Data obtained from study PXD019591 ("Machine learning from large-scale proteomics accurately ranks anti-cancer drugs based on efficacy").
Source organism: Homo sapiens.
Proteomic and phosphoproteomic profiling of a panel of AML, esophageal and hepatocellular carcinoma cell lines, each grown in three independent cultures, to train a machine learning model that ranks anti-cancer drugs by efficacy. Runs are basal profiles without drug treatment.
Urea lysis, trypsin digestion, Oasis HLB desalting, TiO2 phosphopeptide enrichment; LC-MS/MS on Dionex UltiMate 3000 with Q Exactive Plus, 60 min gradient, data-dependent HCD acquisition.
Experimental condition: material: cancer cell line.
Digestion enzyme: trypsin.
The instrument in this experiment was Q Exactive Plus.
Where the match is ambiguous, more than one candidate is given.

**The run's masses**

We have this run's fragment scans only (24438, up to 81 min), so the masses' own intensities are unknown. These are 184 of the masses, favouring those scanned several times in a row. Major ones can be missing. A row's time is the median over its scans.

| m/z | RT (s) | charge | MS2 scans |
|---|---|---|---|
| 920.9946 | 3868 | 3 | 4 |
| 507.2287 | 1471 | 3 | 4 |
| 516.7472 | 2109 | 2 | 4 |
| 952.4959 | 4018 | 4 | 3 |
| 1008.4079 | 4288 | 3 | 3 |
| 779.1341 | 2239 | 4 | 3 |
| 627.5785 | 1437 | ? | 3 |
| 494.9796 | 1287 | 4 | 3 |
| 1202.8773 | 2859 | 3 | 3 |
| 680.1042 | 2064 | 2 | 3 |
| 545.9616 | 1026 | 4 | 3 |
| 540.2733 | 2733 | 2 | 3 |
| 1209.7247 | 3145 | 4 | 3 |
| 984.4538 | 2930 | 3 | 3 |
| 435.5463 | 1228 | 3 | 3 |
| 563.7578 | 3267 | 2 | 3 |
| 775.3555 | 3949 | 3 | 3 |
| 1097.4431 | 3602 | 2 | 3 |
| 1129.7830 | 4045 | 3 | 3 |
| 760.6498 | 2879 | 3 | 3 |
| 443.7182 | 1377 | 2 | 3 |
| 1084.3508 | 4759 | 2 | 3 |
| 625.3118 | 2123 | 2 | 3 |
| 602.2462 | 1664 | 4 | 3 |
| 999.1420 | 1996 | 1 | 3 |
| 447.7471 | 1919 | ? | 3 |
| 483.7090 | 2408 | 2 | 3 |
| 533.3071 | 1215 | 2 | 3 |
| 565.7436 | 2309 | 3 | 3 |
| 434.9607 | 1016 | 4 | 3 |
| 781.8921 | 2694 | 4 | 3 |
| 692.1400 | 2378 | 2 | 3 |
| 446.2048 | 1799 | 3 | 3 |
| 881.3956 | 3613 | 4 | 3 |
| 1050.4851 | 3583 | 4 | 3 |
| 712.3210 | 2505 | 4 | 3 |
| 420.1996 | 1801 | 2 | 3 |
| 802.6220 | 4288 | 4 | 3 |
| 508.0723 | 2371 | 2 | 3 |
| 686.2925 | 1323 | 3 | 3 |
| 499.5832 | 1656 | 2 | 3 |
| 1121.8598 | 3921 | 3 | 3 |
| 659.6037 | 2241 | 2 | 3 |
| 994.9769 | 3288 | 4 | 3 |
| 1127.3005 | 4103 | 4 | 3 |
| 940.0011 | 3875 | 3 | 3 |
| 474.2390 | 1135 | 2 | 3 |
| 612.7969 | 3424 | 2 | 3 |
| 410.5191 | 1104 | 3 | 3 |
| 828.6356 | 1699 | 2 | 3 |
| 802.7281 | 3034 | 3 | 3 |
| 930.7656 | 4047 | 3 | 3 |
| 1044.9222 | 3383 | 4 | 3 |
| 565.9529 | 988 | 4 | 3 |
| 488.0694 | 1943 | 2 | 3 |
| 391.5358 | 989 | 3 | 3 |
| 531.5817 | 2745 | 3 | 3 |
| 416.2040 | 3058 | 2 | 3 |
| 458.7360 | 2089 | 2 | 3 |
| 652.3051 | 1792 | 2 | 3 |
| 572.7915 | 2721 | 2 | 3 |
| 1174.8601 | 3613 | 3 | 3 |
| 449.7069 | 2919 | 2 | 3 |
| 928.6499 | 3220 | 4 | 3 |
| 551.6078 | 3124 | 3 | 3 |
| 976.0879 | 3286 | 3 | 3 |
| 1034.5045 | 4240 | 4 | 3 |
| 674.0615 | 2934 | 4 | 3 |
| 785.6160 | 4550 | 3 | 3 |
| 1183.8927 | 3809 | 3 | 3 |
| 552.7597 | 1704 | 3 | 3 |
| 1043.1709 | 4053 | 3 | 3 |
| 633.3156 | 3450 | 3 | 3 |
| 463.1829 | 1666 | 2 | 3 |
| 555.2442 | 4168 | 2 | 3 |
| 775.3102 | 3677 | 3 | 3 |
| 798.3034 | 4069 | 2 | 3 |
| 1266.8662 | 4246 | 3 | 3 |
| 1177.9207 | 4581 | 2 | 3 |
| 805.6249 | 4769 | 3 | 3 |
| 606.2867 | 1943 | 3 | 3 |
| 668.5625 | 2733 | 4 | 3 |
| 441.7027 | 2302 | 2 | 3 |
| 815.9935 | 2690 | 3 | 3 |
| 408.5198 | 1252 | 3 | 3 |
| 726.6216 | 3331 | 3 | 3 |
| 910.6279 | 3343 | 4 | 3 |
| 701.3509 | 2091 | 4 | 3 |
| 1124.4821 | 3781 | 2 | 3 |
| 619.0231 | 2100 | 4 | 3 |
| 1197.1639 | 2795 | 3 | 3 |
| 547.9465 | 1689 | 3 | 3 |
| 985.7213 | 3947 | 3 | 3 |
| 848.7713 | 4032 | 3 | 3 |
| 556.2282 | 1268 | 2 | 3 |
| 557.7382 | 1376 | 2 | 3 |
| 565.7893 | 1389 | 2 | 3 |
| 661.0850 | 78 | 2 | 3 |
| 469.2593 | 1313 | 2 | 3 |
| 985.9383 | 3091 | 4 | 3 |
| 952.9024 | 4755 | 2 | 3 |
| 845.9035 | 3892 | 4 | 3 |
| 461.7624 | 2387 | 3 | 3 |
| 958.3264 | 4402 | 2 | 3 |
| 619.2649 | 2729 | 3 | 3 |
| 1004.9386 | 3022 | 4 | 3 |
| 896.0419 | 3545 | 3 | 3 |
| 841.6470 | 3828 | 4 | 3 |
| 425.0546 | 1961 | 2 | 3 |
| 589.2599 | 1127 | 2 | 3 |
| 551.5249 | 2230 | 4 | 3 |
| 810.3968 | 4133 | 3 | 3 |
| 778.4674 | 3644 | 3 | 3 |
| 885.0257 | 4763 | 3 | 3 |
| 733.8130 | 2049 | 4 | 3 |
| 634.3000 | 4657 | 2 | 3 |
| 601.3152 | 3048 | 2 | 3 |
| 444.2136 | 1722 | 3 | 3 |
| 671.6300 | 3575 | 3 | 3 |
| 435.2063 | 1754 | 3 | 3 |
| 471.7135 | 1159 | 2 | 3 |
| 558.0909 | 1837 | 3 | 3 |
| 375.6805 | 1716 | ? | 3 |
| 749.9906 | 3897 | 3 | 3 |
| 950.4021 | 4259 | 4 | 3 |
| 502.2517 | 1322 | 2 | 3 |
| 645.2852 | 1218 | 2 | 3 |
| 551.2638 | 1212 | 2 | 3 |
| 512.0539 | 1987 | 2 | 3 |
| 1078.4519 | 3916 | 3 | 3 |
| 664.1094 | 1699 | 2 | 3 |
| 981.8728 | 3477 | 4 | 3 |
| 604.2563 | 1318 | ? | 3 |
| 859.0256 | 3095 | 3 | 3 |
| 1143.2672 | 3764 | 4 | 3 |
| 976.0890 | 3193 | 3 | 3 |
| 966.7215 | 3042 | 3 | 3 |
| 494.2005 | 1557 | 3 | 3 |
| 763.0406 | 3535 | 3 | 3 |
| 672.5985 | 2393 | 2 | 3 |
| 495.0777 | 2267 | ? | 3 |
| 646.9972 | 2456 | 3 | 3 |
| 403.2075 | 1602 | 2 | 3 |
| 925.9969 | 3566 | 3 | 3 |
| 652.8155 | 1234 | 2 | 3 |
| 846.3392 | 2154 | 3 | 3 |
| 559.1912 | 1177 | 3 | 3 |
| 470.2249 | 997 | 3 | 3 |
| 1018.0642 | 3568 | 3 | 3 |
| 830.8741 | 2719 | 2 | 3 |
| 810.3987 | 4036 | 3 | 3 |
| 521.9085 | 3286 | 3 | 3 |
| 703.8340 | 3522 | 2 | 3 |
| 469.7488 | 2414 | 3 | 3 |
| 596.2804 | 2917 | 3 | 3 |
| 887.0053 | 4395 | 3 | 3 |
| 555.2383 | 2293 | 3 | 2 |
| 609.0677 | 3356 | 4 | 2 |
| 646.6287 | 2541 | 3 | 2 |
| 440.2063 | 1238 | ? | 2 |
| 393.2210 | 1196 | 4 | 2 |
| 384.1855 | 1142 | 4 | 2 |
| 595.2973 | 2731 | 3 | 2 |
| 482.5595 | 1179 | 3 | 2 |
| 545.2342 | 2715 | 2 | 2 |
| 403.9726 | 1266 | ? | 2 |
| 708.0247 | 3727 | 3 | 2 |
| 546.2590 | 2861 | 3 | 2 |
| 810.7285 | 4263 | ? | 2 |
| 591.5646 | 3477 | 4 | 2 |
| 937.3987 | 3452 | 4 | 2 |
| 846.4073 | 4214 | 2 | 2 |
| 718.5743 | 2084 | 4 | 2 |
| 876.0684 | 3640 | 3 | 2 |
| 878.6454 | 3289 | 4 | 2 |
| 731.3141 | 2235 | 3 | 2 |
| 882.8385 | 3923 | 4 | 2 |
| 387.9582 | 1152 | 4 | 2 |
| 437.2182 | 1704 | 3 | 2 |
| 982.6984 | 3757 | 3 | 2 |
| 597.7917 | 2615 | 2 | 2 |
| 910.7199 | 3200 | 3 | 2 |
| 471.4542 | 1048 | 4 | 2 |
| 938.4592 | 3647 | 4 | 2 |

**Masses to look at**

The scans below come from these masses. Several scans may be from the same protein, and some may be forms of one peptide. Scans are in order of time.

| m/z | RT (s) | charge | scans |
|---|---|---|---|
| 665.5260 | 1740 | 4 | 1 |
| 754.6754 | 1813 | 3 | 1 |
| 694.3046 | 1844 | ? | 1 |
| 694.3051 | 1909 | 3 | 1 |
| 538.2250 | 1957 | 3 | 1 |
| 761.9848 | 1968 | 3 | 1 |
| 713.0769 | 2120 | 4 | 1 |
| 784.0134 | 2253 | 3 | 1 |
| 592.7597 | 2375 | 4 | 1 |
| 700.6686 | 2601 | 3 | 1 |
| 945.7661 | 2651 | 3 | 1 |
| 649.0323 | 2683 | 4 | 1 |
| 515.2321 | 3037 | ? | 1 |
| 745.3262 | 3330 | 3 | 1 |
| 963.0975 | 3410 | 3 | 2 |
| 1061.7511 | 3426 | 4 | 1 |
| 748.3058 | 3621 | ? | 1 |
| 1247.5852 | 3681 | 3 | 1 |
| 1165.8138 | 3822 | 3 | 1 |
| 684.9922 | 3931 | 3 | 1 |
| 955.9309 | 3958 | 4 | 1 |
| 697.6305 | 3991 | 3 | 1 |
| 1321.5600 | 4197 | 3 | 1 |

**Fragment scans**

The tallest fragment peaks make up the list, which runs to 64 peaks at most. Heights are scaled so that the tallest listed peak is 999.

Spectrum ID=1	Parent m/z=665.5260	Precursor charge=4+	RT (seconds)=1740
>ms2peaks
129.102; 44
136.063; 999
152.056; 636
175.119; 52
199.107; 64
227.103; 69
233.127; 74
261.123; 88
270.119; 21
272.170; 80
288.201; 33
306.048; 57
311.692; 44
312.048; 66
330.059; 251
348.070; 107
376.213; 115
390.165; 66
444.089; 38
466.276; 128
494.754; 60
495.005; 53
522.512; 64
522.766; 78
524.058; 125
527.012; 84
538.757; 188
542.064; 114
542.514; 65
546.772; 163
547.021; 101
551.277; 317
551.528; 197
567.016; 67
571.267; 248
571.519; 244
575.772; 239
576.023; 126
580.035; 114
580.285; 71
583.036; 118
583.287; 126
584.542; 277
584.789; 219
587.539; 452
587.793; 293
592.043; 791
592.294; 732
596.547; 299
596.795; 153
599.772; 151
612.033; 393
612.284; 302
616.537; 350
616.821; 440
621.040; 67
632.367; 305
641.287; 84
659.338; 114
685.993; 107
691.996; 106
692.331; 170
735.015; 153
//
Top candidate: YPEPERPS(ph)S(ph)RASHSS(ph)ERPPPR
Certainty: 10%
Other contenders: YPEPERPS(ph)S(ph)RASHS(ph)SERPPPR [10%]; YPEPERPS(ph)SRAS(ph)HS(ph)SERPPPR [10%]; YPEPERPS(ph)SRAS(ph)HSS(ph)ERPPPR [10%]
From: Protein transport protein Sec16A (SEC16A, O15027), if the peptide is right
Peak annotations under the best match: y1 at 175.119, a2 at 233.127, b2 at 261.123, y2 at 272.170, y5 2+ at 311.692, y6 2+ at 376.213, b3 at 390.165, y4 at 466.276, y9-H3PO4 2+ at 522.766

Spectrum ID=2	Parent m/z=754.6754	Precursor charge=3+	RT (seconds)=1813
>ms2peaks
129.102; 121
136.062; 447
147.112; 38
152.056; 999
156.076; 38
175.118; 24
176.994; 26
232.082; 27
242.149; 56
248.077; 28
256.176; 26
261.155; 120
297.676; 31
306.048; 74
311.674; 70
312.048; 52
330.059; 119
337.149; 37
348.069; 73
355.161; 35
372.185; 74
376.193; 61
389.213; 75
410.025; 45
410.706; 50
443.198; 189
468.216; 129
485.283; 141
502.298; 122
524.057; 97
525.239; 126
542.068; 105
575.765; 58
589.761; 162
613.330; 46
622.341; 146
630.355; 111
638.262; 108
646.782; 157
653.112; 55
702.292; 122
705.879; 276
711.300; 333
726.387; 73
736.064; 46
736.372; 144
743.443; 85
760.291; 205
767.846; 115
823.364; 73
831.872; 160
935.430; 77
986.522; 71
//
Top candidate: RVTQHES(ph)DNENEIQIQNK
Certainty: 99%
From: Zinc finger MYM-type protein 4 (ZMYM4, Q5VZL5)
Peak annotations: y1-H2O at 129.102, y1 at 147.112, internal-IQ at 242.149, b2 at 256.176, y2 at 261.155, b5 2+ at 311.674, y3-NH3 at 372.185, b6 2+ at 376.193, y3 at 389.213, b7-H3PO4 2+ at 410.706, b8-H3PO4 2+ at 468.216, b4 at 485.283, y4 at 502.298, b9-H3PO4 2+ at 525.239, b10-H3PO4 2+ at 589.761, y5-NH3 at 613.330, b5 at 622.341, y5 at 630.355, b11-H3PO4 2+ at 646.782, b12-H3PO4 2+ at 711.300, y6 at 743.443, b12 2+ at 760.291, b13-H3PO4 2+ at 767.846, b14-H3PO4 2+ at 831.872, b8-H3PO4 at 935.430, y8 at 986.522

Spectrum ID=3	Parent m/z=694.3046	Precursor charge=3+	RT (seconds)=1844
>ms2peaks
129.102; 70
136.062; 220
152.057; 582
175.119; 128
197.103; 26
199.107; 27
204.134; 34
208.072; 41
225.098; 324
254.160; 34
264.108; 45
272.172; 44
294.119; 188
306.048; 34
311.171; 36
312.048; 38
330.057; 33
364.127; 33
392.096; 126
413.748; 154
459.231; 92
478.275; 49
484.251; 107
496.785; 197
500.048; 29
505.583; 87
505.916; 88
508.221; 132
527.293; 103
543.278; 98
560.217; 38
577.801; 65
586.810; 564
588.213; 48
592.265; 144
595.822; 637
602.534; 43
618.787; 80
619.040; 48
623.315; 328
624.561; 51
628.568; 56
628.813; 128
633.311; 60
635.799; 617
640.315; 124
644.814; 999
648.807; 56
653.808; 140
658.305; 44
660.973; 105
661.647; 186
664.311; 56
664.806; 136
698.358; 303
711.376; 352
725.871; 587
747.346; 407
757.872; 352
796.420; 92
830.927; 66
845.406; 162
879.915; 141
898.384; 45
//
Top candidate: SHS(ph)PVPAAAPAHS(ph)PSPASPR
Certainty: 90%
From: Kinesin-like protein KIF26B (KIF26B, Q2KJY2)
Peak annotations: y1 at 175.119, a2 at 197.103, b2 at 225.098, y2-H2O at 254.160, y2 at 272.172, b3-H3PO4 at 294.119, internal-PAAA at 311.171, internal-S(ph)PV at 364.127, b3 at 392.096, y9-H3PO4 2+ at 459.231, y9 2+ at 508.221, y5 at 527.293, y11-H3PO4 2+ at 543.278, b5 at 588.213, y11 2+ at 592.265, prec-H3PO4 3+ at 661.647, y15-H3PO4 2+ at 698.358, y7 at 711.376, y15 2+ at 747.346, y17-H3PO4 2+ at 796.420, y17 2+ at 845.406, y18-H3PO4 2+ at 879.915, b9 at 898.384

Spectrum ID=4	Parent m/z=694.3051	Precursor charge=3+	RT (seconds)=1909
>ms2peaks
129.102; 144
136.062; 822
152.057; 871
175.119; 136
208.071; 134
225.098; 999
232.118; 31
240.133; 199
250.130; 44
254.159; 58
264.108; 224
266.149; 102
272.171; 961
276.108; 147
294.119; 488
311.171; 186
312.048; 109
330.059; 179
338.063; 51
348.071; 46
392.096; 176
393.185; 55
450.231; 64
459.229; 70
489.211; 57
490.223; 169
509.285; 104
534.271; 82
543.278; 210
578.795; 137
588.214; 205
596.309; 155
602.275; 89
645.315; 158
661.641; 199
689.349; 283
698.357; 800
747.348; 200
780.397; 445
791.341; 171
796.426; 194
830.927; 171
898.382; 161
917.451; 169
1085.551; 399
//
Same precursor as scan 3. A modification may sit on another residue here, which would move the fragments between the two sites. Shared peaks include that scan's b2, b3, b5, b9, y1, y2 and y15 2+.
Top candidate: SHS(ph)PVPAAAPAHSPSPAS(ph)PR
Certainty: 90%
Other contenders: SHS(ph)PVPAAAPAHSPS(ph)PASPR [5%]
From: Kinesin-like protein KIF26B (KIF26B, Q2KJY2)
Peak annotations under the best match: y1 at 175.119, b2 at 225.098, internal-PAA at 240.133, y2-H2O at 254.159, y2 at 272.171, b3-H3PO4 at 294.119, internal-PAAA at 311.171, b3 at 392.096, internal-PAHS at 393.185, y9-H3PO4 2+ at 459.229, b10-H2O 2+ at 489.211, y5-H3PO4 at 509.285, y11-H3PO4 2+ at 543.278, y12-H3PO4 2+ at 578.795, b5 at 588.214, y6-H3PO4 at 596.309, b14-H3PO4 2+ at 645.315, prec-H3PO4 3+ at 661.641, y15-H3PO4 2+ at 698.357, y15 2+ at 747.348, y8-H3PO4 at 780.397, y7 at 791.341, y17-H3PO4 2+ at 796.426, b9 at 898.382, y9-H3PO4 at 917.451, y11-H3PO4 at 1085.551

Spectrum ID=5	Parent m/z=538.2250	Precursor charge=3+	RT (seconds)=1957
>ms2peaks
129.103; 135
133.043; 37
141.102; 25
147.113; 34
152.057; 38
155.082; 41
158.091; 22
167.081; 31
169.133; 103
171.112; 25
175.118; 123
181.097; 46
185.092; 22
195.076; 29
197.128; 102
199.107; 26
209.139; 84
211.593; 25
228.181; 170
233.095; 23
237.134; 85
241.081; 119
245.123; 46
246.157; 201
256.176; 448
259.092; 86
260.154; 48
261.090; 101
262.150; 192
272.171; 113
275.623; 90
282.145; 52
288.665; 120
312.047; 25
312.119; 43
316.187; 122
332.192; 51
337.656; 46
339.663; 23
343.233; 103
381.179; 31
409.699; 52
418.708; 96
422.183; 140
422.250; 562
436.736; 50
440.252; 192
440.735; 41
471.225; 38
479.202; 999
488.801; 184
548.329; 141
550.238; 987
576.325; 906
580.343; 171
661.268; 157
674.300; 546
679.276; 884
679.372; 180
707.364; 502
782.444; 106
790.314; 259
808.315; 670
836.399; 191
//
Top candidate: RVPS(ph)PGMEEAGC(cam)SR
Certainty: 99%
From: BRCA1-A complex subunit RAP80 (UIMC1, Q96RL1)
Peak annotations: imm(C(cam)) at 133.043, internal-PG at 155.082, y1-NH3 at 158.091, internal-VP-CO at 169.133, y1 at 175.118, internal-VP at 197.128, y3 2+ at 211.593, a2 at 228.181, internal-ME-CO at 233.095, internal-EE-H2O at 241.081, y2-NH3 at 245.123, b2 at 256.176, internal-EE at 259.092, b5-H3PO4 2+ at 260.154, internal-ME at 261.090, y2 at 262.150, y5 2+ at 275.623, b6-H3PO4 2+ at 288.665, b6 2+ at 337.656, b8-H3PO4 2+ at 418.708, y3 at 422.183, b4-H3PO4 at 422.250, y4 at 479.202, y5 at 550.238, b6-H3PO4 at 576.325, y6-H2O at 661.268, b6 at 674.300, y6 at 679.276, b7-H3PO4 at 707.364, y7-H2O at 790.314, y7 at 808.315, b8-H3PO4 at 836.399

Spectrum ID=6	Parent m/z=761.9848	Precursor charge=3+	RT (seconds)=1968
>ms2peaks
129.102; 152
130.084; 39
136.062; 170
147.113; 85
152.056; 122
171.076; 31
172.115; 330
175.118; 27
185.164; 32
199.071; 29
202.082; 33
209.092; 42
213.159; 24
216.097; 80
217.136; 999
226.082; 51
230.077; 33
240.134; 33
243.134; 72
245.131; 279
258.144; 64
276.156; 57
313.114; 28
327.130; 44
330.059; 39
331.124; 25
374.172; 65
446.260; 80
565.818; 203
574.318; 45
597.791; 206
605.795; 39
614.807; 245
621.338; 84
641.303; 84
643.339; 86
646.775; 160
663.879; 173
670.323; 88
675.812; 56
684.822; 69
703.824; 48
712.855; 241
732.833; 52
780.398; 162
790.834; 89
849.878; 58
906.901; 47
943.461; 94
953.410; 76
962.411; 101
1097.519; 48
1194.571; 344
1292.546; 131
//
Top candidate: MLENTDNSSPSTEHS(ph)QGLEK
Certainty: 90%
From: Zinc finger CCCH-type antiviral protein 1-like (ZC3HAV1L, Q96H79)
Peak annotations: y1-H2O at 129.102, y1-NH3 at 130.084, y1 at 147.113, internal-NS at 202.082, internal-NT at 216.097, a2 at 217.136, internal-DN at 230.077, internal-LE at 243.134, b2 at 245.131, y2-H2O at 258.144, y2 at 276.156, internal-NTD-H2O at 313.114, internal-NTD at 331.124, b3 at 374.172, y4 at 446.260, y5 at 574.318, y11-H3PO4 2+ at 597.791, y12-H3PO4 2+ at 641.303, y6-H3PO4 at 643.339, y11 2+ at 646.775, y13-H3PO4 2+ at 684.822, y7-H3PO4 at 780.398, y14 2+ at 790.834, y16-H3PO4 2+ at 849.878, y17-H3PO4 2+ at 906.901, y10-H3PO4 at 1097.519, y11-H3PO4 at 1194.571, y11 at 1292.546

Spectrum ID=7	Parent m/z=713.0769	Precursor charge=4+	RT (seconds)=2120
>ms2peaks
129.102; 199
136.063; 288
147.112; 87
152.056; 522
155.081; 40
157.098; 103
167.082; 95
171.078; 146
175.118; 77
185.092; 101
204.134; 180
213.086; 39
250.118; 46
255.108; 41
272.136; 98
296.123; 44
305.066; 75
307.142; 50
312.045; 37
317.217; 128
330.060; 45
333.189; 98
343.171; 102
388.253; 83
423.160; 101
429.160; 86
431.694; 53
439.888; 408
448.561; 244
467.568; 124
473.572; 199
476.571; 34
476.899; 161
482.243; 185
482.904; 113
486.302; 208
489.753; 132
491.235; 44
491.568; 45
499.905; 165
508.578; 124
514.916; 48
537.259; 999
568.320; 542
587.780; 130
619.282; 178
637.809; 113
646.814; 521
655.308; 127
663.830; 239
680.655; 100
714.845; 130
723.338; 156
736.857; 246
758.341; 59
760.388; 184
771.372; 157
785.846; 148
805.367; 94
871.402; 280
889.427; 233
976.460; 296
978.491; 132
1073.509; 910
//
Top candidate: DRAPKPPTDGSTS(ph)PTSTPSEDQEALGK
Certainty: 75%
Other contenders: DRAPKPPTDGS(ph)TSPTSTPSEDQEALGK [10%]; DRAPKPPTDGST(ph)SPTSTPSEDQEALGK [10%]
From: Lysine-specific demethylase 2B (KDM2B, Q8NHM5)
Peak annotations under the best match: y1-H2O at 129.102, y1 at 147.112, internal-PS-CO at 157.098, internal-PS-H2O at 167.082, internal-PS at 185.092, y2 at 204.134, b2-NH3 at 255.108, b2 at 272.136, y3 at 317.217, b6 2+ at 333.189, b3 at 343.171, y4 at 388.253, internal-PSED at 429.160, b9 2+ at 489.753, y10 2+ at 537.259, b5 at 568.320, y11 2+ at 587.780, b13-H3PO4 2+ at 646.814, y7 at 760.388, b15-H2O 2+ at 785.846, y8-H2O at 871.402, y8 at 889.427, y9 at 976.460, b9 at 978.491, y10 at 1073.509

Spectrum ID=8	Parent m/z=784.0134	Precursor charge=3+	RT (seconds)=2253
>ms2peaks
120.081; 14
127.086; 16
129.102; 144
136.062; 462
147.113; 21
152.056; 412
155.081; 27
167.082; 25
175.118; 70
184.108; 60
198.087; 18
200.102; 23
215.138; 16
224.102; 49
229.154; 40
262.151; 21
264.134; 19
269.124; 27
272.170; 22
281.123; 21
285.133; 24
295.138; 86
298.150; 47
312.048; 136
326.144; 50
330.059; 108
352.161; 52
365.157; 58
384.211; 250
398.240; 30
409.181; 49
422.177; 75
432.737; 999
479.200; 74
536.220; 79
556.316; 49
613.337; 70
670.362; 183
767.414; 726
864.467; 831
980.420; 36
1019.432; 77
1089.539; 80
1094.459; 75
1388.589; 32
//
Top candidate: GGGGPGGGGPGGGSAGGPS(ph)QPPGGGGPGIR
Certainty: 85%
From: Far upstream element-binding protein 2 (KHSRP, Q92945)
Peak annotations: internal-GP-CO at 127.086, internal-GP at 155.081, y1 at 175.118, internal-GGGP at 269.124, a5 at 298.150, b5 at 326.144, b6-H2O at 365.157, y9 2+ at 384.211, b7-H2O at 422.177, y10 2+ at 432.737, b8-H2O at 479.200, b9-H2O at 536.220, y6 at 556.316, y7 at 613.337, y8 at 670.362, y9 at 767.414, y10 at 864.467, b15 at 980.420, b16-H2O at 1019.432, b17 at 1094.459, b20-H3PO4 at 1388.589

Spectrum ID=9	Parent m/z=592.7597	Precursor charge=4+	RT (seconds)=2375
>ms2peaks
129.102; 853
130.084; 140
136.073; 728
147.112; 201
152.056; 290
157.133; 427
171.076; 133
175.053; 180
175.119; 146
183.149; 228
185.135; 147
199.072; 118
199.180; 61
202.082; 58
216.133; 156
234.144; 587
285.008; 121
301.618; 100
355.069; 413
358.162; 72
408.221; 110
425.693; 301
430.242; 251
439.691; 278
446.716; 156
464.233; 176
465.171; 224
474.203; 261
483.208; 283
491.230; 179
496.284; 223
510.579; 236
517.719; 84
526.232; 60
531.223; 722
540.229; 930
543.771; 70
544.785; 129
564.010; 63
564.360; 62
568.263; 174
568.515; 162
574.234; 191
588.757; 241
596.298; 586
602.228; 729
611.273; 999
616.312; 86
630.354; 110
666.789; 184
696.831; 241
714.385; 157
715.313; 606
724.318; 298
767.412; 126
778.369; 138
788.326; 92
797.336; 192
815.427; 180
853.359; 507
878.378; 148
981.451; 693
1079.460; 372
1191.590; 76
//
Top candidate: S(ph)EEHHLYSNPIKEEMTESK
Certainty: 99%
From: U2 snRNP-associated SURP motif-containing protein (U2SURP, O15042)
Peak annotations: y1-H2O at 129.102, y1-NH3 at 130.084, y1 at 147.112, b2-H3PO4 at 199.072, internal-SN at 202.082, y2-H2O at 216.133, y2 at 234.144, b5-H3PO4 2+ at 301.618, b6-H3PO4 2+ at 358.162, b7-H3PO4 2+ at 439.691, y4 at 464.233, b4-H3PO4 at 465.171, b8-H3PO4 2+ at 483.208, y8 2+ at 491.230, b9-H3PO4 2+ at 540.229, prec-H3PO4 4+ at 568.263, prec-H3PO4 4+ M+1 at 568.515, b10-H3PO4 2+ at 588.757, y10 2+ at 596.298, b5-H3PO4 at 602.228, y12 2+ at 696.831, b6-H3PO4 at 715.313, y6 at 724.318, y13 2+ at 778.369, y7 at 853.359, b7-H3PO4 at 878.378, y8 at 981.451, b9-H3PO4 at 1079.460, y10 at 1191.590

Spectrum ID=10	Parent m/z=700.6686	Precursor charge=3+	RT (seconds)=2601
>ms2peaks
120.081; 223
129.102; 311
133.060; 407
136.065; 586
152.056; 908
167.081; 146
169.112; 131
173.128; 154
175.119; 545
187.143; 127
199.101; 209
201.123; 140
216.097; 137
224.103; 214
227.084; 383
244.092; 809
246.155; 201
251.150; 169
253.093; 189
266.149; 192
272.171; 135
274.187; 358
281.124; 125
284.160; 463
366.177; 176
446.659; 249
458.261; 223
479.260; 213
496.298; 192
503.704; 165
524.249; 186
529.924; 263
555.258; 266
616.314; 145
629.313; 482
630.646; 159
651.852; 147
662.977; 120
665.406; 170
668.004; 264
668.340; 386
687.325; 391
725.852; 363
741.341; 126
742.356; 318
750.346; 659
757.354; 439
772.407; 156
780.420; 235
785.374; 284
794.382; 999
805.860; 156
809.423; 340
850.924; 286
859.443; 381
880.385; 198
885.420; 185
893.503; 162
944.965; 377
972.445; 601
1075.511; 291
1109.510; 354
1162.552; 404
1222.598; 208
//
Top candidate: ISTIHDILHSQGNNS(ph)EVR
Certainty: 98%
From: Centrosomal protein POC5 (POC5, Q8NA72)
Peak annotations: a2 at 173.128, y1 at 175.119, b2 at 201.123, y2 at 274.187, b3-H2O at 284.160, internal-IHD at 366.177, internal-IHDI at 479.260, y10-H3PO4 2+ at 555.258, prec-H3PO4 3+ at 668.004, y12-H3PO4 2+ at 668.340, y13-H3PO4 2+ at 725.852, y7-H3PO4 at 757.354, b7 at 780.420, y14-H3PO4 2+ at 794.382, y15-H3PO4 2+ at 850.924, y8-H3PO4 at 885.420, b8 at 893.503, y17-H3PO4 2+ at 944.965, y9-H3PO4 at 972.445, y10-H3PO4 at 1109.510, y11-H3PO4 at 1222.598

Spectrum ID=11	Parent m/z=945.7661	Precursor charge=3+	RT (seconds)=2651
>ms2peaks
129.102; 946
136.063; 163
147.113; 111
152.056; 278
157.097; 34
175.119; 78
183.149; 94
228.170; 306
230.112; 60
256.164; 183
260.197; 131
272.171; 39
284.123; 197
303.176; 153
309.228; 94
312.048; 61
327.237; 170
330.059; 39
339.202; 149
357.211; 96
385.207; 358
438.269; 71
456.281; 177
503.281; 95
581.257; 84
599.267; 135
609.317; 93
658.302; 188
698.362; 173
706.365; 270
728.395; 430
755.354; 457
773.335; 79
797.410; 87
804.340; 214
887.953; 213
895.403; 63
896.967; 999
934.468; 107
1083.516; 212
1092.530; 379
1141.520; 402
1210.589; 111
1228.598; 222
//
Top candidate: VKVEPADSVESSPPS(ph)ITHS(ph)PQNELK
Certainty: 65%
Other contenders: VKVEPADSVESSPPSIT(ph)HS(ph)PQNELK [25%]
From: Zinc finger protein 800 (ZNF800, Q2TB10)
Peak annotations under the best match: y1-H2O at 129.102, y1 at 147.113, b2 at 228.170, y2 at 260.197, internal-PAD at 284.123, b3-H2O at 309.228, b3 at 327.237, internal-KVE-H2O at 339.202, internal-KVE at 357.211, b4-H2O at 438.269, b4 at 456.281, y4 at 503.281, internal-PADSVE at 599.267, y11-H3PO4 2+ at 658.302, y6 at 728.395, y13-H3PO4 2+ at 755.354, y7-H3PO4 at 797.410, y13 2+ at 804.340, y7 at 895.403, y8-H3PO4 at 934.468, y21-H3PO4 2+ at 1141.520, b12-H2O at 1210.589, b12 at 1228.598

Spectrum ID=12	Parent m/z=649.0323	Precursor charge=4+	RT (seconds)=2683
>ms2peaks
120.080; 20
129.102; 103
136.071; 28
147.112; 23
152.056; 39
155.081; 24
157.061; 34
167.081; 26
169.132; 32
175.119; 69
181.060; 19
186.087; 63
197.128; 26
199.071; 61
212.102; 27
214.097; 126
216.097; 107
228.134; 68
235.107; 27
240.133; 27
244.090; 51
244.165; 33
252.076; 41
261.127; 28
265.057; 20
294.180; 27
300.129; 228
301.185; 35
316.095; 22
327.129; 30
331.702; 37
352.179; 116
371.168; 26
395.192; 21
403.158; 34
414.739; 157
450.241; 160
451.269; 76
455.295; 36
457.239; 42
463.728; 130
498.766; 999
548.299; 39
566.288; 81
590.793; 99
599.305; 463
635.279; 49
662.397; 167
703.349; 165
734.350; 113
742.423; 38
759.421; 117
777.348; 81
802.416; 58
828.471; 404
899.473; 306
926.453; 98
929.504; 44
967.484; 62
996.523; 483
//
Top candidate: NEDS(ph)DEDEEKGAVVPPVHDIYR
Certainty: 90%
From: Cleavage stimulation factor subunit 3 (CSTF3, Q12996)
Peak annotations: internal-VP-CO at 169.132, y1 at 175.119, internal-VP at 197.128, a2 at 216.097, internal-GAV at 228.134, b2 at 244.090, internal-VPP at 294.180, y5 2+ at 352.179, y7 2+ at 450.241, y3 at 451.269, y8 2+ at 498.766, y9 2+ at 548.299, y4 at 566.288, y5 at 703.349, y6 at 802.416, y7 at 899.473, y8 at 996.523

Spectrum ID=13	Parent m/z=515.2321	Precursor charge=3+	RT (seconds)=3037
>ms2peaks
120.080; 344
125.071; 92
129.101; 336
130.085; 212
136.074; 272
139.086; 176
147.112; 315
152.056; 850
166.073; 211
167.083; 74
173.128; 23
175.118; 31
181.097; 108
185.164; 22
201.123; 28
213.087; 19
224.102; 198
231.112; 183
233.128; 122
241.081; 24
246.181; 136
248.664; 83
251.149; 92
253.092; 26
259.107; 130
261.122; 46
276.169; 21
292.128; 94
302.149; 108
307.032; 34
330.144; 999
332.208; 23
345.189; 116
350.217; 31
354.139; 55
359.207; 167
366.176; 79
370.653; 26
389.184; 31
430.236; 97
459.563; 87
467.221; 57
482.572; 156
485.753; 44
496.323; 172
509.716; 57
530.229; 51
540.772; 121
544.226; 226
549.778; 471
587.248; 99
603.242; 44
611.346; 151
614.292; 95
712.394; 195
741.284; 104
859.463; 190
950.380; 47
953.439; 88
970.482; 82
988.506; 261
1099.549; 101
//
Top candidate: S(ph)PYQEFTDHLVK
Certainty: 99%
From: Small ribosomal subunit protein uS5 (RPS2, P15880)
Peak annotations: imm(F) at 120.080, y1-H2O at 129.101, y1-NH3 at 130.085, imm(Y) at 136.074, y1 at 147.112, b2-H3PO4 at 167.083, internal-PY-CO at 233.128, y2 at 246.181, y4 2+ at 248.664, internal-HL at 251.149, internal-DH at 253.092, internal-PY at 261.122, internal-YQ at 292.128, b3-H3PO4 at 330.144, internal-HLV at 350.217, internal-TDH at 354.139, internal-DHL at 366.176, y7 2+ at 430.236, y11 3+ at 459.563, internal-TDHL at 467.221, prec-H3PO4 3+ at 482.572, y8-H2O 2+ at 485.753, y4 at 496.323, b9-H3PO4 2+ at 544.226, y9-H2O 2+ at 549.778, b5-H3PO4 at 587.248, y5 at 611.346, y6 at 712.394, y7 at 859.463, b8-H3PO4 at 950.380, y8 at 988.506

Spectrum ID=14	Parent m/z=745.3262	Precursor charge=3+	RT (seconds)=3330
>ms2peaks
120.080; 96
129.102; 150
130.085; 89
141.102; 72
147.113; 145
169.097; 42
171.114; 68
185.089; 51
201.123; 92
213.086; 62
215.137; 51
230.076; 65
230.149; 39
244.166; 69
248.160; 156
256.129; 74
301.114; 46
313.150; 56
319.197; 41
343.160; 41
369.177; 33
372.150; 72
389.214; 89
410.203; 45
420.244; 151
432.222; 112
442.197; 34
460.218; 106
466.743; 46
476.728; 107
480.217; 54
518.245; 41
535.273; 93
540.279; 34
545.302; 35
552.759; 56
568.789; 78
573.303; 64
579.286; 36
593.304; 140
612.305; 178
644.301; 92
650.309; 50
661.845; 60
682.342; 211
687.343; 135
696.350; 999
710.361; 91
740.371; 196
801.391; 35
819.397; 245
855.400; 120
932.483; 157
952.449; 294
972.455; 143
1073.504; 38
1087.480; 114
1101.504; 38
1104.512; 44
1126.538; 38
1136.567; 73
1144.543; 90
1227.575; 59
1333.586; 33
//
Top candidate: IGGDAATTVNNST(ph)PDFGFGGQK
Certainty: 75%
Other contenders: IGGDAATTVNNS(ph)TPDFGFGGQK [10%]
From: Far upstream element-binding protein 2 (KHSRP, Q92945)
Peak annotations under the best match: imm(F) at 120.080, y1-H2O at 129.102, y1-NH3 at 130.085, y1 at 147.113, b2 at 171.114, internal-GGD at 230.076, internal-GGDA at 301.114, b4 at 343.160, y4 at 389.214, y9 2+ at 476.728, y10-H3PO4 2+ at 518.245, y6 at 593.304, y7 at 740.371, y8 at 855.400, y9 at 952.449, b12 at 1101.504

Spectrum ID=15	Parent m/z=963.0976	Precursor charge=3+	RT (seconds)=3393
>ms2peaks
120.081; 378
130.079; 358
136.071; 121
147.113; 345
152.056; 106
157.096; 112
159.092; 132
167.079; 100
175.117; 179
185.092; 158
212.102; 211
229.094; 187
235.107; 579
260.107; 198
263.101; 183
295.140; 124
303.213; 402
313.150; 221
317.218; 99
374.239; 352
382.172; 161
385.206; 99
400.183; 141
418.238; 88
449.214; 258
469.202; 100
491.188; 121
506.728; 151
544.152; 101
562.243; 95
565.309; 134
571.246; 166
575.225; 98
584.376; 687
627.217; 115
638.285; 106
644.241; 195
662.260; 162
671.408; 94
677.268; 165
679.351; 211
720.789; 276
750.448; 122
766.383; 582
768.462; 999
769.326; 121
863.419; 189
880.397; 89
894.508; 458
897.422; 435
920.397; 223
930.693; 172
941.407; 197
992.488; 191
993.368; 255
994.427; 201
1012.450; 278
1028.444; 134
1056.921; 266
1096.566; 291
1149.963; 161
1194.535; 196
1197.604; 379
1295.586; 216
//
Top candidate: MQNNSSPSISPNTSFTSDGS(ph)PSPLGGIK
Certainty: 90%
From: 5'-3' exoribonuclease 2 (XRN2, Q9H0D6)
Peak annotations: imm(F) at 120.081, y1 at 147.113, internal-SP-CO at 157.096, internal-SP at 185.092, internal-PN at 212.102, internal-NN at 229.094, internal-SF at 235.107, b2 at 260.107, internal-PNT-H2O at 295.140, internal-PNT at 313.150, y3 at 317.218, y4 at 374.239, internal-SPSI at 385.206, internal-SPNT at 400.183, b5 at 575.225, y6 at 584.376, b6-H2O at 644.241, b6 at 662.260, y7 at 671.408, y8-H2O at 750.448, y8 at 768.462, y10-H3PO4 at 894.508, b9-H2O at 941.407, y10 at 992.488, b10-H2O at 1028.444, y12-H3PO4 at 1096.566, y12 at 1194.535, y13-H3PO4 at 1197.604, y13 at 1295.586

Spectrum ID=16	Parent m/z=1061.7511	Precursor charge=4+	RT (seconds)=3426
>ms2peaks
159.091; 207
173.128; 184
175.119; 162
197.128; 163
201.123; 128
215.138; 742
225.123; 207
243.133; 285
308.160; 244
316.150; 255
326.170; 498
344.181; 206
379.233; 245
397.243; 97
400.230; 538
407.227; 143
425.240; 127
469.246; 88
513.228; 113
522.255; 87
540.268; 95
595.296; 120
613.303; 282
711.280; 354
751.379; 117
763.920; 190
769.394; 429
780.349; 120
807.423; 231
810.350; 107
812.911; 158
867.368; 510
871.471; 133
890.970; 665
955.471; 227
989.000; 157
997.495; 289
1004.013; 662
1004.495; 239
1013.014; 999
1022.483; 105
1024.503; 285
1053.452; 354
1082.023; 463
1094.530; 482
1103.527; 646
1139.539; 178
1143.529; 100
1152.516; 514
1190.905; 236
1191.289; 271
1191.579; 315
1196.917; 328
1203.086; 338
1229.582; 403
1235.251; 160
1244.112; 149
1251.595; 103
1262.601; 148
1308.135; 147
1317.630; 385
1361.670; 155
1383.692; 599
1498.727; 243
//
Top candidate: ELTVDPTAAGDVRPIMHHPPNQIDDLETQWGVGSS(ph)PQR
Certainty: 85%
Other contenders: ELTVDPTAAGDVRPIMHHPPNQIDDLETQWGVGS(ph)SPQR [5%]
From: Kinesin-like protein KIF2A (KIF2A, O00139)
Peak annotations under the best match: imm(W) at 159.091, y1 at 175.119, a2 at 215.138, b2-H2O at 225.123, b2 at 243.133, internal-TVD at 316.150, b3-H2O at 326.170, b3 at 344.181, y3 at 400.230, b4-H2O at 425.240, y4-H3PO4 at 469.246, internal-PTAAGD at 513.228, b5-H2O at 540.268, y6-H3PO4 at 613.303, y6 at 711.280, y8-H3PO4 at 769.394, y7 at 810.350, y8 at 867.368, b10 at 955.471, y9 at 1053.452, y20-H3PO4 2+ at 1103.527, y20 2+ at 1152.516, y33 3+ at 1229.582

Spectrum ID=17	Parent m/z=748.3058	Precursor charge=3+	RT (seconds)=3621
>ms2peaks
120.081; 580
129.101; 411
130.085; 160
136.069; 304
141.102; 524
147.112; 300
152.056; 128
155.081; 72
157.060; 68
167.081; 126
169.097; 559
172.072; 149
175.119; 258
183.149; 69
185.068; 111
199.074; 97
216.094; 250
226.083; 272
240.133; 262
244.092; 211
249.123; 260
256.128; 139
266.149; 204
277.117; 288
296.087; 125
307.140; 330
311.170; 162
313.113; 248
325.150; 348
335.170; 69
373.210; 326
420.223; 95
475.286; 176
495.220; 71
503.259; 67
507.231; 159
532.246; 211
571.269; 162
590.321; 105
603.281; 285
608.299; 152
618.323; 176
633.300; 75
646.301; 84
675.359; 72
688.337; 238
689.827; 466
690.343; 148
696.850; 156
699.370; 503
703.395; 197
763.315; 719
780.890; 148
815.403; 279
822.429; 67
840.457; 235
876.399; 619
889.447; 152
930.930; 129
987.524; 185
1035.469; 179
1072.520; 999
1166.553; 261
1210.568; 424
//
Top candidate: NES(ph)SSS(ph)VQNYFHLDSLQK
Certainty: 60%
Other contenders: NESSS(ph)S(ph)VQNYFHLDSLQK [15%]; NESS(ph)SS(ph)VQNYFHLDSLQK [15%]
From: Trafficking kinesin-binding protein 1 (TRAK1, Q9UPV9)
Peak annotations under the best match: imm(F) at 120.081, y1-H2O at 129.101, y1-NH3 at 130.085, y1 at 147.112, a2 at 216.094, b2-H2O at 226.083, b2 at 244.092, b3-H3PO4 at 313.113, y4 at 475.286, y5 at 590.321, y11-NH3 2+ at 688.337, y11 2+ at 696.850, y6 at 703.395, y13-H3PO4 2+ at 780.890, y7 at 840.457, y8 at 987.524

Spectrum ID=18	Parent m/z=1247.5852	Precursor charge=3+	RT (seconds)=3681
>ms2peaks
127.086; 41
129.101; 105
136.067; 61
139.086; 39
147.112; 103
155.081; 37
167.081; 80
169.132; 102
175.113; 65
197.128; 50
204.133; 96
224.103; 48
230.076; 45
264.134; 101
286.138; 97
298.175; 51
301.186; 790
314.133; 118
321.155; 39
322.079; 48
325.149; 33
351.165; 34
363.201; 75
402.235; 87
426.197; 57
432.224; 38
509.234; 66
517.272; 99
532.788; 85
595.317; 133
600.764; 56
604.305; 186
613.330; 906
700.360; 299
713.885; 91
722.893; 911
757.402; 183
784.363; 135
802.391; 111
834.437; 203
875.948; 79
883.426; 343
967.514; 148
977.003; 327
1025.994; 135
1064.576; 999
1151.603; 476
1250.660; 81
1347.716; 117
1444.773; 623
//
Top candidate: AMVADNSLYDPESPVTPSTPGS(ph)PPVSPGPLSPGGTPGK
Certainty: 90%
From: RELT-like protein 1 (RELL1, Q8IUW5)
Peak annotations: internal-PG-CO at 127.086, y1-H2O at 129.101, y1 at 147.112, internal-PG at 155.081, internal-PV-CO at 169.132, internal-PV at 197.128, y2 at 204.133, internal-DN at 230.076, internal-VAD at 286.138, internal-PVT at 298.175, y3 at 301.186, internal-PES at 314.133, internal-PGS(ph) at 322.079, y4 at 402.235, y12 2+ at 532.788, y7-H2O at 595.317, y7 at 613.330, y8 at 700.360, y16-H2O 2+ at 713.885, y16 2+ at 722.893, y17-H3PO4 2+ at 757.402, b8-H2O at 784.363, y19-H3PO4 2+ at 834.437, y19 2+ at 883.426, y11 at 967.514, y22-H3PO4 2+ at 977.003, y22 2+ at 1025.994, y12 at 1064.576, y13 at 1151.603, y14 at 1250.660, y15 at 1347.716, y16 at 1444.773

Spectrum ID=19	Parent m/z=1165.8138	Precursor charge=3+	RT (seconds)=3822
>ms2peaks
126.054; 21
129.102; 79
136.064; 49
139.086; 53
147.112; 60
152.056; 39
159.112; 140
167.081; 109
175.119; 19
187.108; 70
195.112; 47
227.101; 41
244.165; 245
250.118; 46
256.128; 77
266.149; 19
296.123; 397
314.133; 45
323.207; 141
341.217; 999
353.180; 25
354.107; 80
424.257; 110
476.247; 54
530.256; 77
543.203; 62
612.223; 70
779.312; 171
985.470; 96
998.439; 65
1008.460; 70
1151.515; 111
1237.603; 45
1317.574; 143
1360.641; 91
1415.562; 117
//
Top candidate: SVS(ph)PESNDSISEELNHFKPIVC(cam)S(ph)PC(cam)T(ph)PPK
Certainty: 80%
From: E3 ubiquitin-protein ligase RNF169 (RNF169, Q8NCN4), if the peptide is right
Peak annotations: y1-H2O at 129.102, y1 at 147.112, a2 at 159.112, b2 at 187.108, internal-PP at 195.112, internal-PE at 227.101, y2 at 244.165, b3-H3PO4 at 256.128, internal-PES-H2O at 296.123, internal-PES at 314.133, y3-H2O at 323.207, y3 at 341.217, b4-H3PO4 at 353.180, b3 at 354.107, y4-H3PO4 at 424.257, internal-PESND at 543.203, y6 at 779.312, b10-H3PO4 at 998.439, y19-H3PO4 2+ at 1151.515, y11-H3PO4 at 1317.574

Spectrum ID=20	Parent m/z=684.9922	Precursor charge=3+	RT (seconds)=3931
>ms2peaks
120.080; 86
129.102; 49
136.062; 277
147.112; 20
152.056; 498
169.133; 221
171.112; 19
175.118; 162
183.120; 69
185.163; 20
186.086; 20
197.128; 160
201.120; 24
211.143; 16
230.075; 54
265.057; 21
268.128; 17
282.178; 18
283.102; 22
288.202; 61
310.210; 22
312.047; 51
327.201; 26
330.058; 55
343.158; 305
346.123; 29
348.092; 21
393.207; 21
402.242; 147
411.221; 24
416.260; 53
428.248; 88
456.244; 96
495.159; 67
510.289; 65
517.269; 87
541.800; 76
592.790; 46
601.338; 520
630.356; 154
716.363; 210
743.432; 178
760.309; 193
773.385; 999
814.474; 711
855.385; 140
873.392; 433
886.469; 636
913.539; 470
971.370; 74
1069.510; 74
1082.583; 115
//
Top candidate: S(ph)PTFSEELPVLGDGQQLR
Certainty: 99%
From: Spindle and centriole-associated protein 1 (SPICE1, Q8N0Z3)
Peak annotations: imm(F) at 120.080, internal-PV-CO at 169.133, internal-LG at 171.112, y1 at 175.118, internal-GQ at 186.086, internal-PV at 197.128, internal-LP at 211.143, internal-GDG at 230.075, b2 at 265.057, b3-H3PO4 at 268.128, y2 at 288.202, internal-LPV at 310.210, internal-SEE at 346.123, b3-H2O at 348.092, y3 at 416.260, b4-H2O at 495.159, y10 2+ at 541.800, y5 at 601.338, y6 at 716.363, b7-H3PO4 at 760.309, y7 at 773.385, b8-H3PO4 at 873.392, y8 at 886.469, b8 at 971.370, b10-H3PO4 at 1069.510, y10 at 1082.583
Probable second peptide in the scan: LDNLVAILDINR (2+), giving b3 at 343.158, y3 at 402.242, b4 at 456.244, y4 at 517.269, y5 at 630.356, y6 at 743.432, y7 at 814.474, y8 at 913.539

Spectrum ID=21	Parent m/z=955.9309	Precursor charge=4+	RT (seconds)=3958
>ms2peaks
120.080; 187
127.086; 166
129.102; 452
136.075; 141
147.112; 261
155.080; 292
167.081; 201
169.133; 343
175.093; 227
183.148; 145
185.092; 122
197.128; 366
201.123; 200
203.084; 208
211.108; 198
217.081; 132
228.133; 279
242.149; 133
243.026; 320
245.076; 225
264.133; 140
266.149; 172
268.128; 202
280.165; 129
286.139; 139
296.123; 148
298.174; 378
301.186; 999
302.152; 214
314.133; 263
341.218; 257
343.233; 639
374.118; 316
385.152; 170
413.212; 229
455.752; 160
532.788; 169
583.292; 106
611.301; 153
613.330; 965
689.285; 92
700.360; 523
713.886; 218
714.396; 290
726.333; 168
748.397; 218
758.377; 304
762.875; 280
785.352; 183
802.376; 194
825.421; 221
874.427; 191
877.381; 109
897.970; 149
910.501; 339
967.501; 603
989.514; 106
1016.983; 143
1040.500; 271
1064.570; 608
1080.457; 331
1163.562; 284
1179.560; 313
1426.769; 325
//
Compared with scan 18, the neutral mass is about 79.96 Da heavier. The peaks in common include scan 18's y1, y3, y7, y8, y12 and y12 2+. Shifted by that mass, divided by the ion's charge: scan 18's y16 2+ to 762.875.
Top candidate: AMVADNSLYDPESPVTPSTPGS(ph)PPVS(ph)PGPLSPGGTPGK
Certainty: 50%
Other contenders: AMVADNSLYDPESPVTPST(ph)PGSPPVS(ph)PGPLSPGGTPGK [15%]; AMVADNSLYDPES(ph)PVTPSTPGSPPVS(ph)PGPLSPGGTPGK [10%]; AMVADNSLYDPESPVTPS(ph)TPGSPPVS(ph)PGPLSPGGTPGK [5%]
From: RELT-like protein 1 (RELL1, Q8IUW5)
Peak annotations under the best match: y1-H2O at 129.102, imm(Y) at 136.075, y1 at 147.112, b2 at 203.084, internal-PVT-H2O at 280.165, internal-VAD at 286.139, internal-PES-H2O at 296.123, internal-PVT at 298.174, y3 at 301.186, b3 at 302.152, internal-PES at 314.133, y10 2+ at 455.752, y12 2+ at 532.788, internal-PESPVT at 611.301, y7 at 613.330, b7 at 689.285, y8 at 700.360, y16-H3PO4 2+ at 713.886, y16 2+ at 762.875, b8-NH3 at 785.352, b8 at 802.376, y19-H3PO4 2+ at 874.427, y10 at 910.501, y22-H3PO4 2+ at 1016.983, y12 at 1064.570, b10 at 1080.457, y16-H3PO4 at 1426.769

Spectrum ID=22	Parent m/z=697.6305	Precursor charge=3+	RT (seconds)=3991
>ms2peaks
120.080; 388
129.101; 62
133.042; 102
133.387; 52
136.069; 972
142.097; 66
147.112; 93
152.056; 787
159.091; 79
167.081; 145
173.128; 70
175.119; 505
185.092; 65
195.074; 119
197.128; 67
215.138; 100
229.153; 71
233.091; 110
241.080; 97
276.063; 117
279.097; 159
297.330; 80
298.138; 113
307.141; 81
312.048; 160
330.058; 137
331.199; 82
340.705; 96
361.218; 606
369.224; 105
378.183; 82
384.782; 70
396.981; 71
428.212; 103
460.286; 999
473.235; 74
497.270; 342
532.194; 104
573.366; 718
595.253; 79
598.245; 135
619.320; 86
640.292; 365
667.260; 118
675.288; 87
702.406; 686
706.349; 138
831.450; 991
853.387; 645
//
Top candidate: YDENEDLS(ph)DVEEIVSVR
Certainty: 90%
From: Lysine-specific demethylase 2B (KDM2B, Q8NHM5)
Peak annotations: y1 at 175.119, b2 at 279.097, y3 at 361.218, y4 at 460.286, y5 at 573.366, y6 at 702.406, y7 at 831.450

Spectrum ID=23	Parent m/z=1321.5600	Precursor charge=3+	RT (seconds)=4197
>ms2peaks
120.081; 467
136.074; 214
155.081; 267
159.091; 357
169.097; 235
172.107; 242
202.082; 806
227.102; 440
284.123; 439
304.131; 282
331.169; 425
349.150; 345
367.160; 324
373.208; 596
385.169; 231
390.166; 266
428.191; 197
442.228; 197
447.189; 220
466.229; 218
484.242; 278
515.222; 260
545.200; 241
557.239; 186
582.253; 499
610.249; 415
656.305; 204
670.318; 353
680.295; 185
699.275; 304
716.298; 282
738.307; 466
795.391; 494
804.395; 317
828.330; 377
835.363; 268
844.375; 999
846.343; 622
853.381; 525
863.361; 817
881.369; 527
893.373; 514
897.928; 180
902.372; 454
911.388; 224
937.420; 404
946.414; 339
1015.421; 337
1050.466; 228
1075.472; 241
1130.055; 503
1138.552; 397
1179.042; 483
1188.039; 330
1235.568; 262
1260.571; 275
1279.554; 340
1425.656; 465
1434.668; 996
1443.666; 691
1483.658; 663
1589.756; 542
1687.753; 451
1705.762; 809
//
Top candidate: SNFSSGPGFPEYGYPADTVWPAMEQVS(ph)SRPTS(ph)PEK
Certainty: 55%
Other contenders: SNFSSGPGFPEYGYPADTVWPAMEQVSS(ph)RPTS(ph)PEK [30%]
From: Protein transport protein Sec16A (SEC16A, O15027)
Peak annotations under the best match: imm(F) at 120.081, imm(Y) at 136.074, imm(W) at 159.091, b2 at 202.082, internal-PAD at 284.123, b3 at 349.150, y3 at 373.208, internal-PADT at 385.169, internal-PEY at 390.166, y4-H3PO4 at 442.228, internal-PEYG at 447.189, internal-PADTV at 484.242, internal-PAMEQ at 557.239, internal-PEYGY at 610.249, internal-PAMEQV at 656.305, internal-PADTVW at 670.318, b8-H2O at 716.298, y6 at 738.307, y15-H3PO4 2+ at 853.381, b9-H2O at 863.361, b9 at 881.369, y15-H2O 2+ at 893.373, y15 2+ at 902.372, y16-H3PO4 2+ at 946.414, y9-H3PO4 at 1050.466, y21-H3PO4 2+ at 1188.039, y15-H3PO4 at 1705.762

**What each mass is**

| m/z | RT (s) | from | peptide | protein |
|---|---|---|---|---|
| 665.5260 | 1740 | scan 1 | YPEPERPS(ph)S(ph)RASHSS(ph)ERPPPR (only a guess) | SEC16A, if the peptide is right |
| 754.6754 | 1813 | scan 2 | RVTQHES(ph)DNENEIQIQNK | ZMYM4 |
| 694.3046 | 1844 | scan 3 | SHS(ph)PVPAAAPAHS(ph)PSPASPR | KIF26B |
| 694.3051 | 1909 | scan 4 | SHS(ph)PVPAAAPAHSPSPAS(ph)PR (site uncertain) | KIF26B |
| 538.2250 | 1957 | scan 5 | RVPS(ph)PGMEEAGC(cam)SR | UIMC1 |
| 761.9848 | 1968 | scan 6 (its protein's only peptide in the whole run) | MLENTDNSSPSTEHS(ph)QGLEK | ZC3HAV1L (rests on one peptide) |
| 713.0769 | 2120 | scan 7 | DRAPKPPTDGSTS(ph)PTSTPSEDQEALGK (site uncertain) | KDM2B |
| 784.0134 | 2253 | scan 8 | GGGGPGGGGPGGGSAGGPS(ph)QPPGGGGPGIR | KHSRP |
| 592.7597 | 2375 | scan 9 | S(ph)EEHHLYSNPIKEEMTESK | U2SURP |
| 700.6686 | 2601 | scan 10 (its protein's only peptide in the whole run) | ISTIHDILHSQGNNS(ph)EVR | POC5 (rests on one peptide) |
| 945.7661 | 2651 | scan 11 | VKVEPADSVESSPPS(ph)ITHS(ph)PQNELK (site uncertain) | ZNF800 |
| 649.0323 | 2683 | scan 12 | NEDS(ph)DEDEEKGAVVPPVHDIYR | CSTF3 |
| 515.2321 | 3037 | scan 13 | S(ph)PYQEFTDHLVK | RPS2 |
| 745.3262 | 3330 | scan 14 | IGGDAATTVNNST(ph)PDFGFGGQK (site uncertain) | KHSRP |
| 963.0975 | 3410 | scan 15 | MQNNSSPSISPNTSFTSDGS(ph)PSPLGGIK | XRN2 |
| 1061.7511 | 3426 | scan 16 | ELTVDPTAAGDVRPIMHHPPNQIDDLETQWGVGSS(ph)PQR (site uncertain) | KIF2A |
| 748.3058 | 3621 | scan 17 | NES(ph)SSS(ph)VQNYFHLDSLQK (site uncertain) | TRAK1 |
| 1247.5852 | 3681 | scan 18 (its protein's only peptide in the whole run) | AMVADNSLYDPESPVTPSTPGS(ph)PPVSPGPLSPGGTPGK | RELL1 (rests on one peptide) |
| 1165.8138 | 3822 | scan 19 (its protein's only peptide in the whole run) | SVS(ph)PESNDSISEELNHFKPIVC(cam)S(ph)PC(cam)T(ph)PPK (uncertain) | RNF169, if the peptide is right (rests on one peptide) |
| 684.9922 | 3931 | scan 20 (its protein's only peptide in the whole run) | S(ph)PTFSEELPVLGDGQQLR | SPICE1 (rests on one peptide) |
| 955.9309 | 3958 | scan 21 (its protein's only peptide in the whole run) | AMVADNSLYDPESPVTPSTPGS(ph)PPVS(ph)PGPLSPGGTPGK (site uncertain) | RELL1 (rests on one peptide) |
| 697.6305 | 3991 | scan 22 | YDENEDLS(ph)DVEEIVSVR | KDM2B |
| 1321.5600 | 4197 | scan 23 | SNFSSGPGFPEYGYPADTVWPAMEQVS(ph)SRPTS(ph)PEK (site uncertain) | SEC16A |

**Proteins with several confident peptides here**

- Scans 7 and 22: 2 peptides of Lysine-specific demethylase 2B (KDM2B, Q8NHM5). These scans cover residues 50-66 and 433-459 of its 1336 residues.
- Scans 8 and 14: 2 peptides of Far upstream element-binding protein 2 (KHSRP, Q92945). These scans cover residues 41-70 and 88-109 of its 711 residues.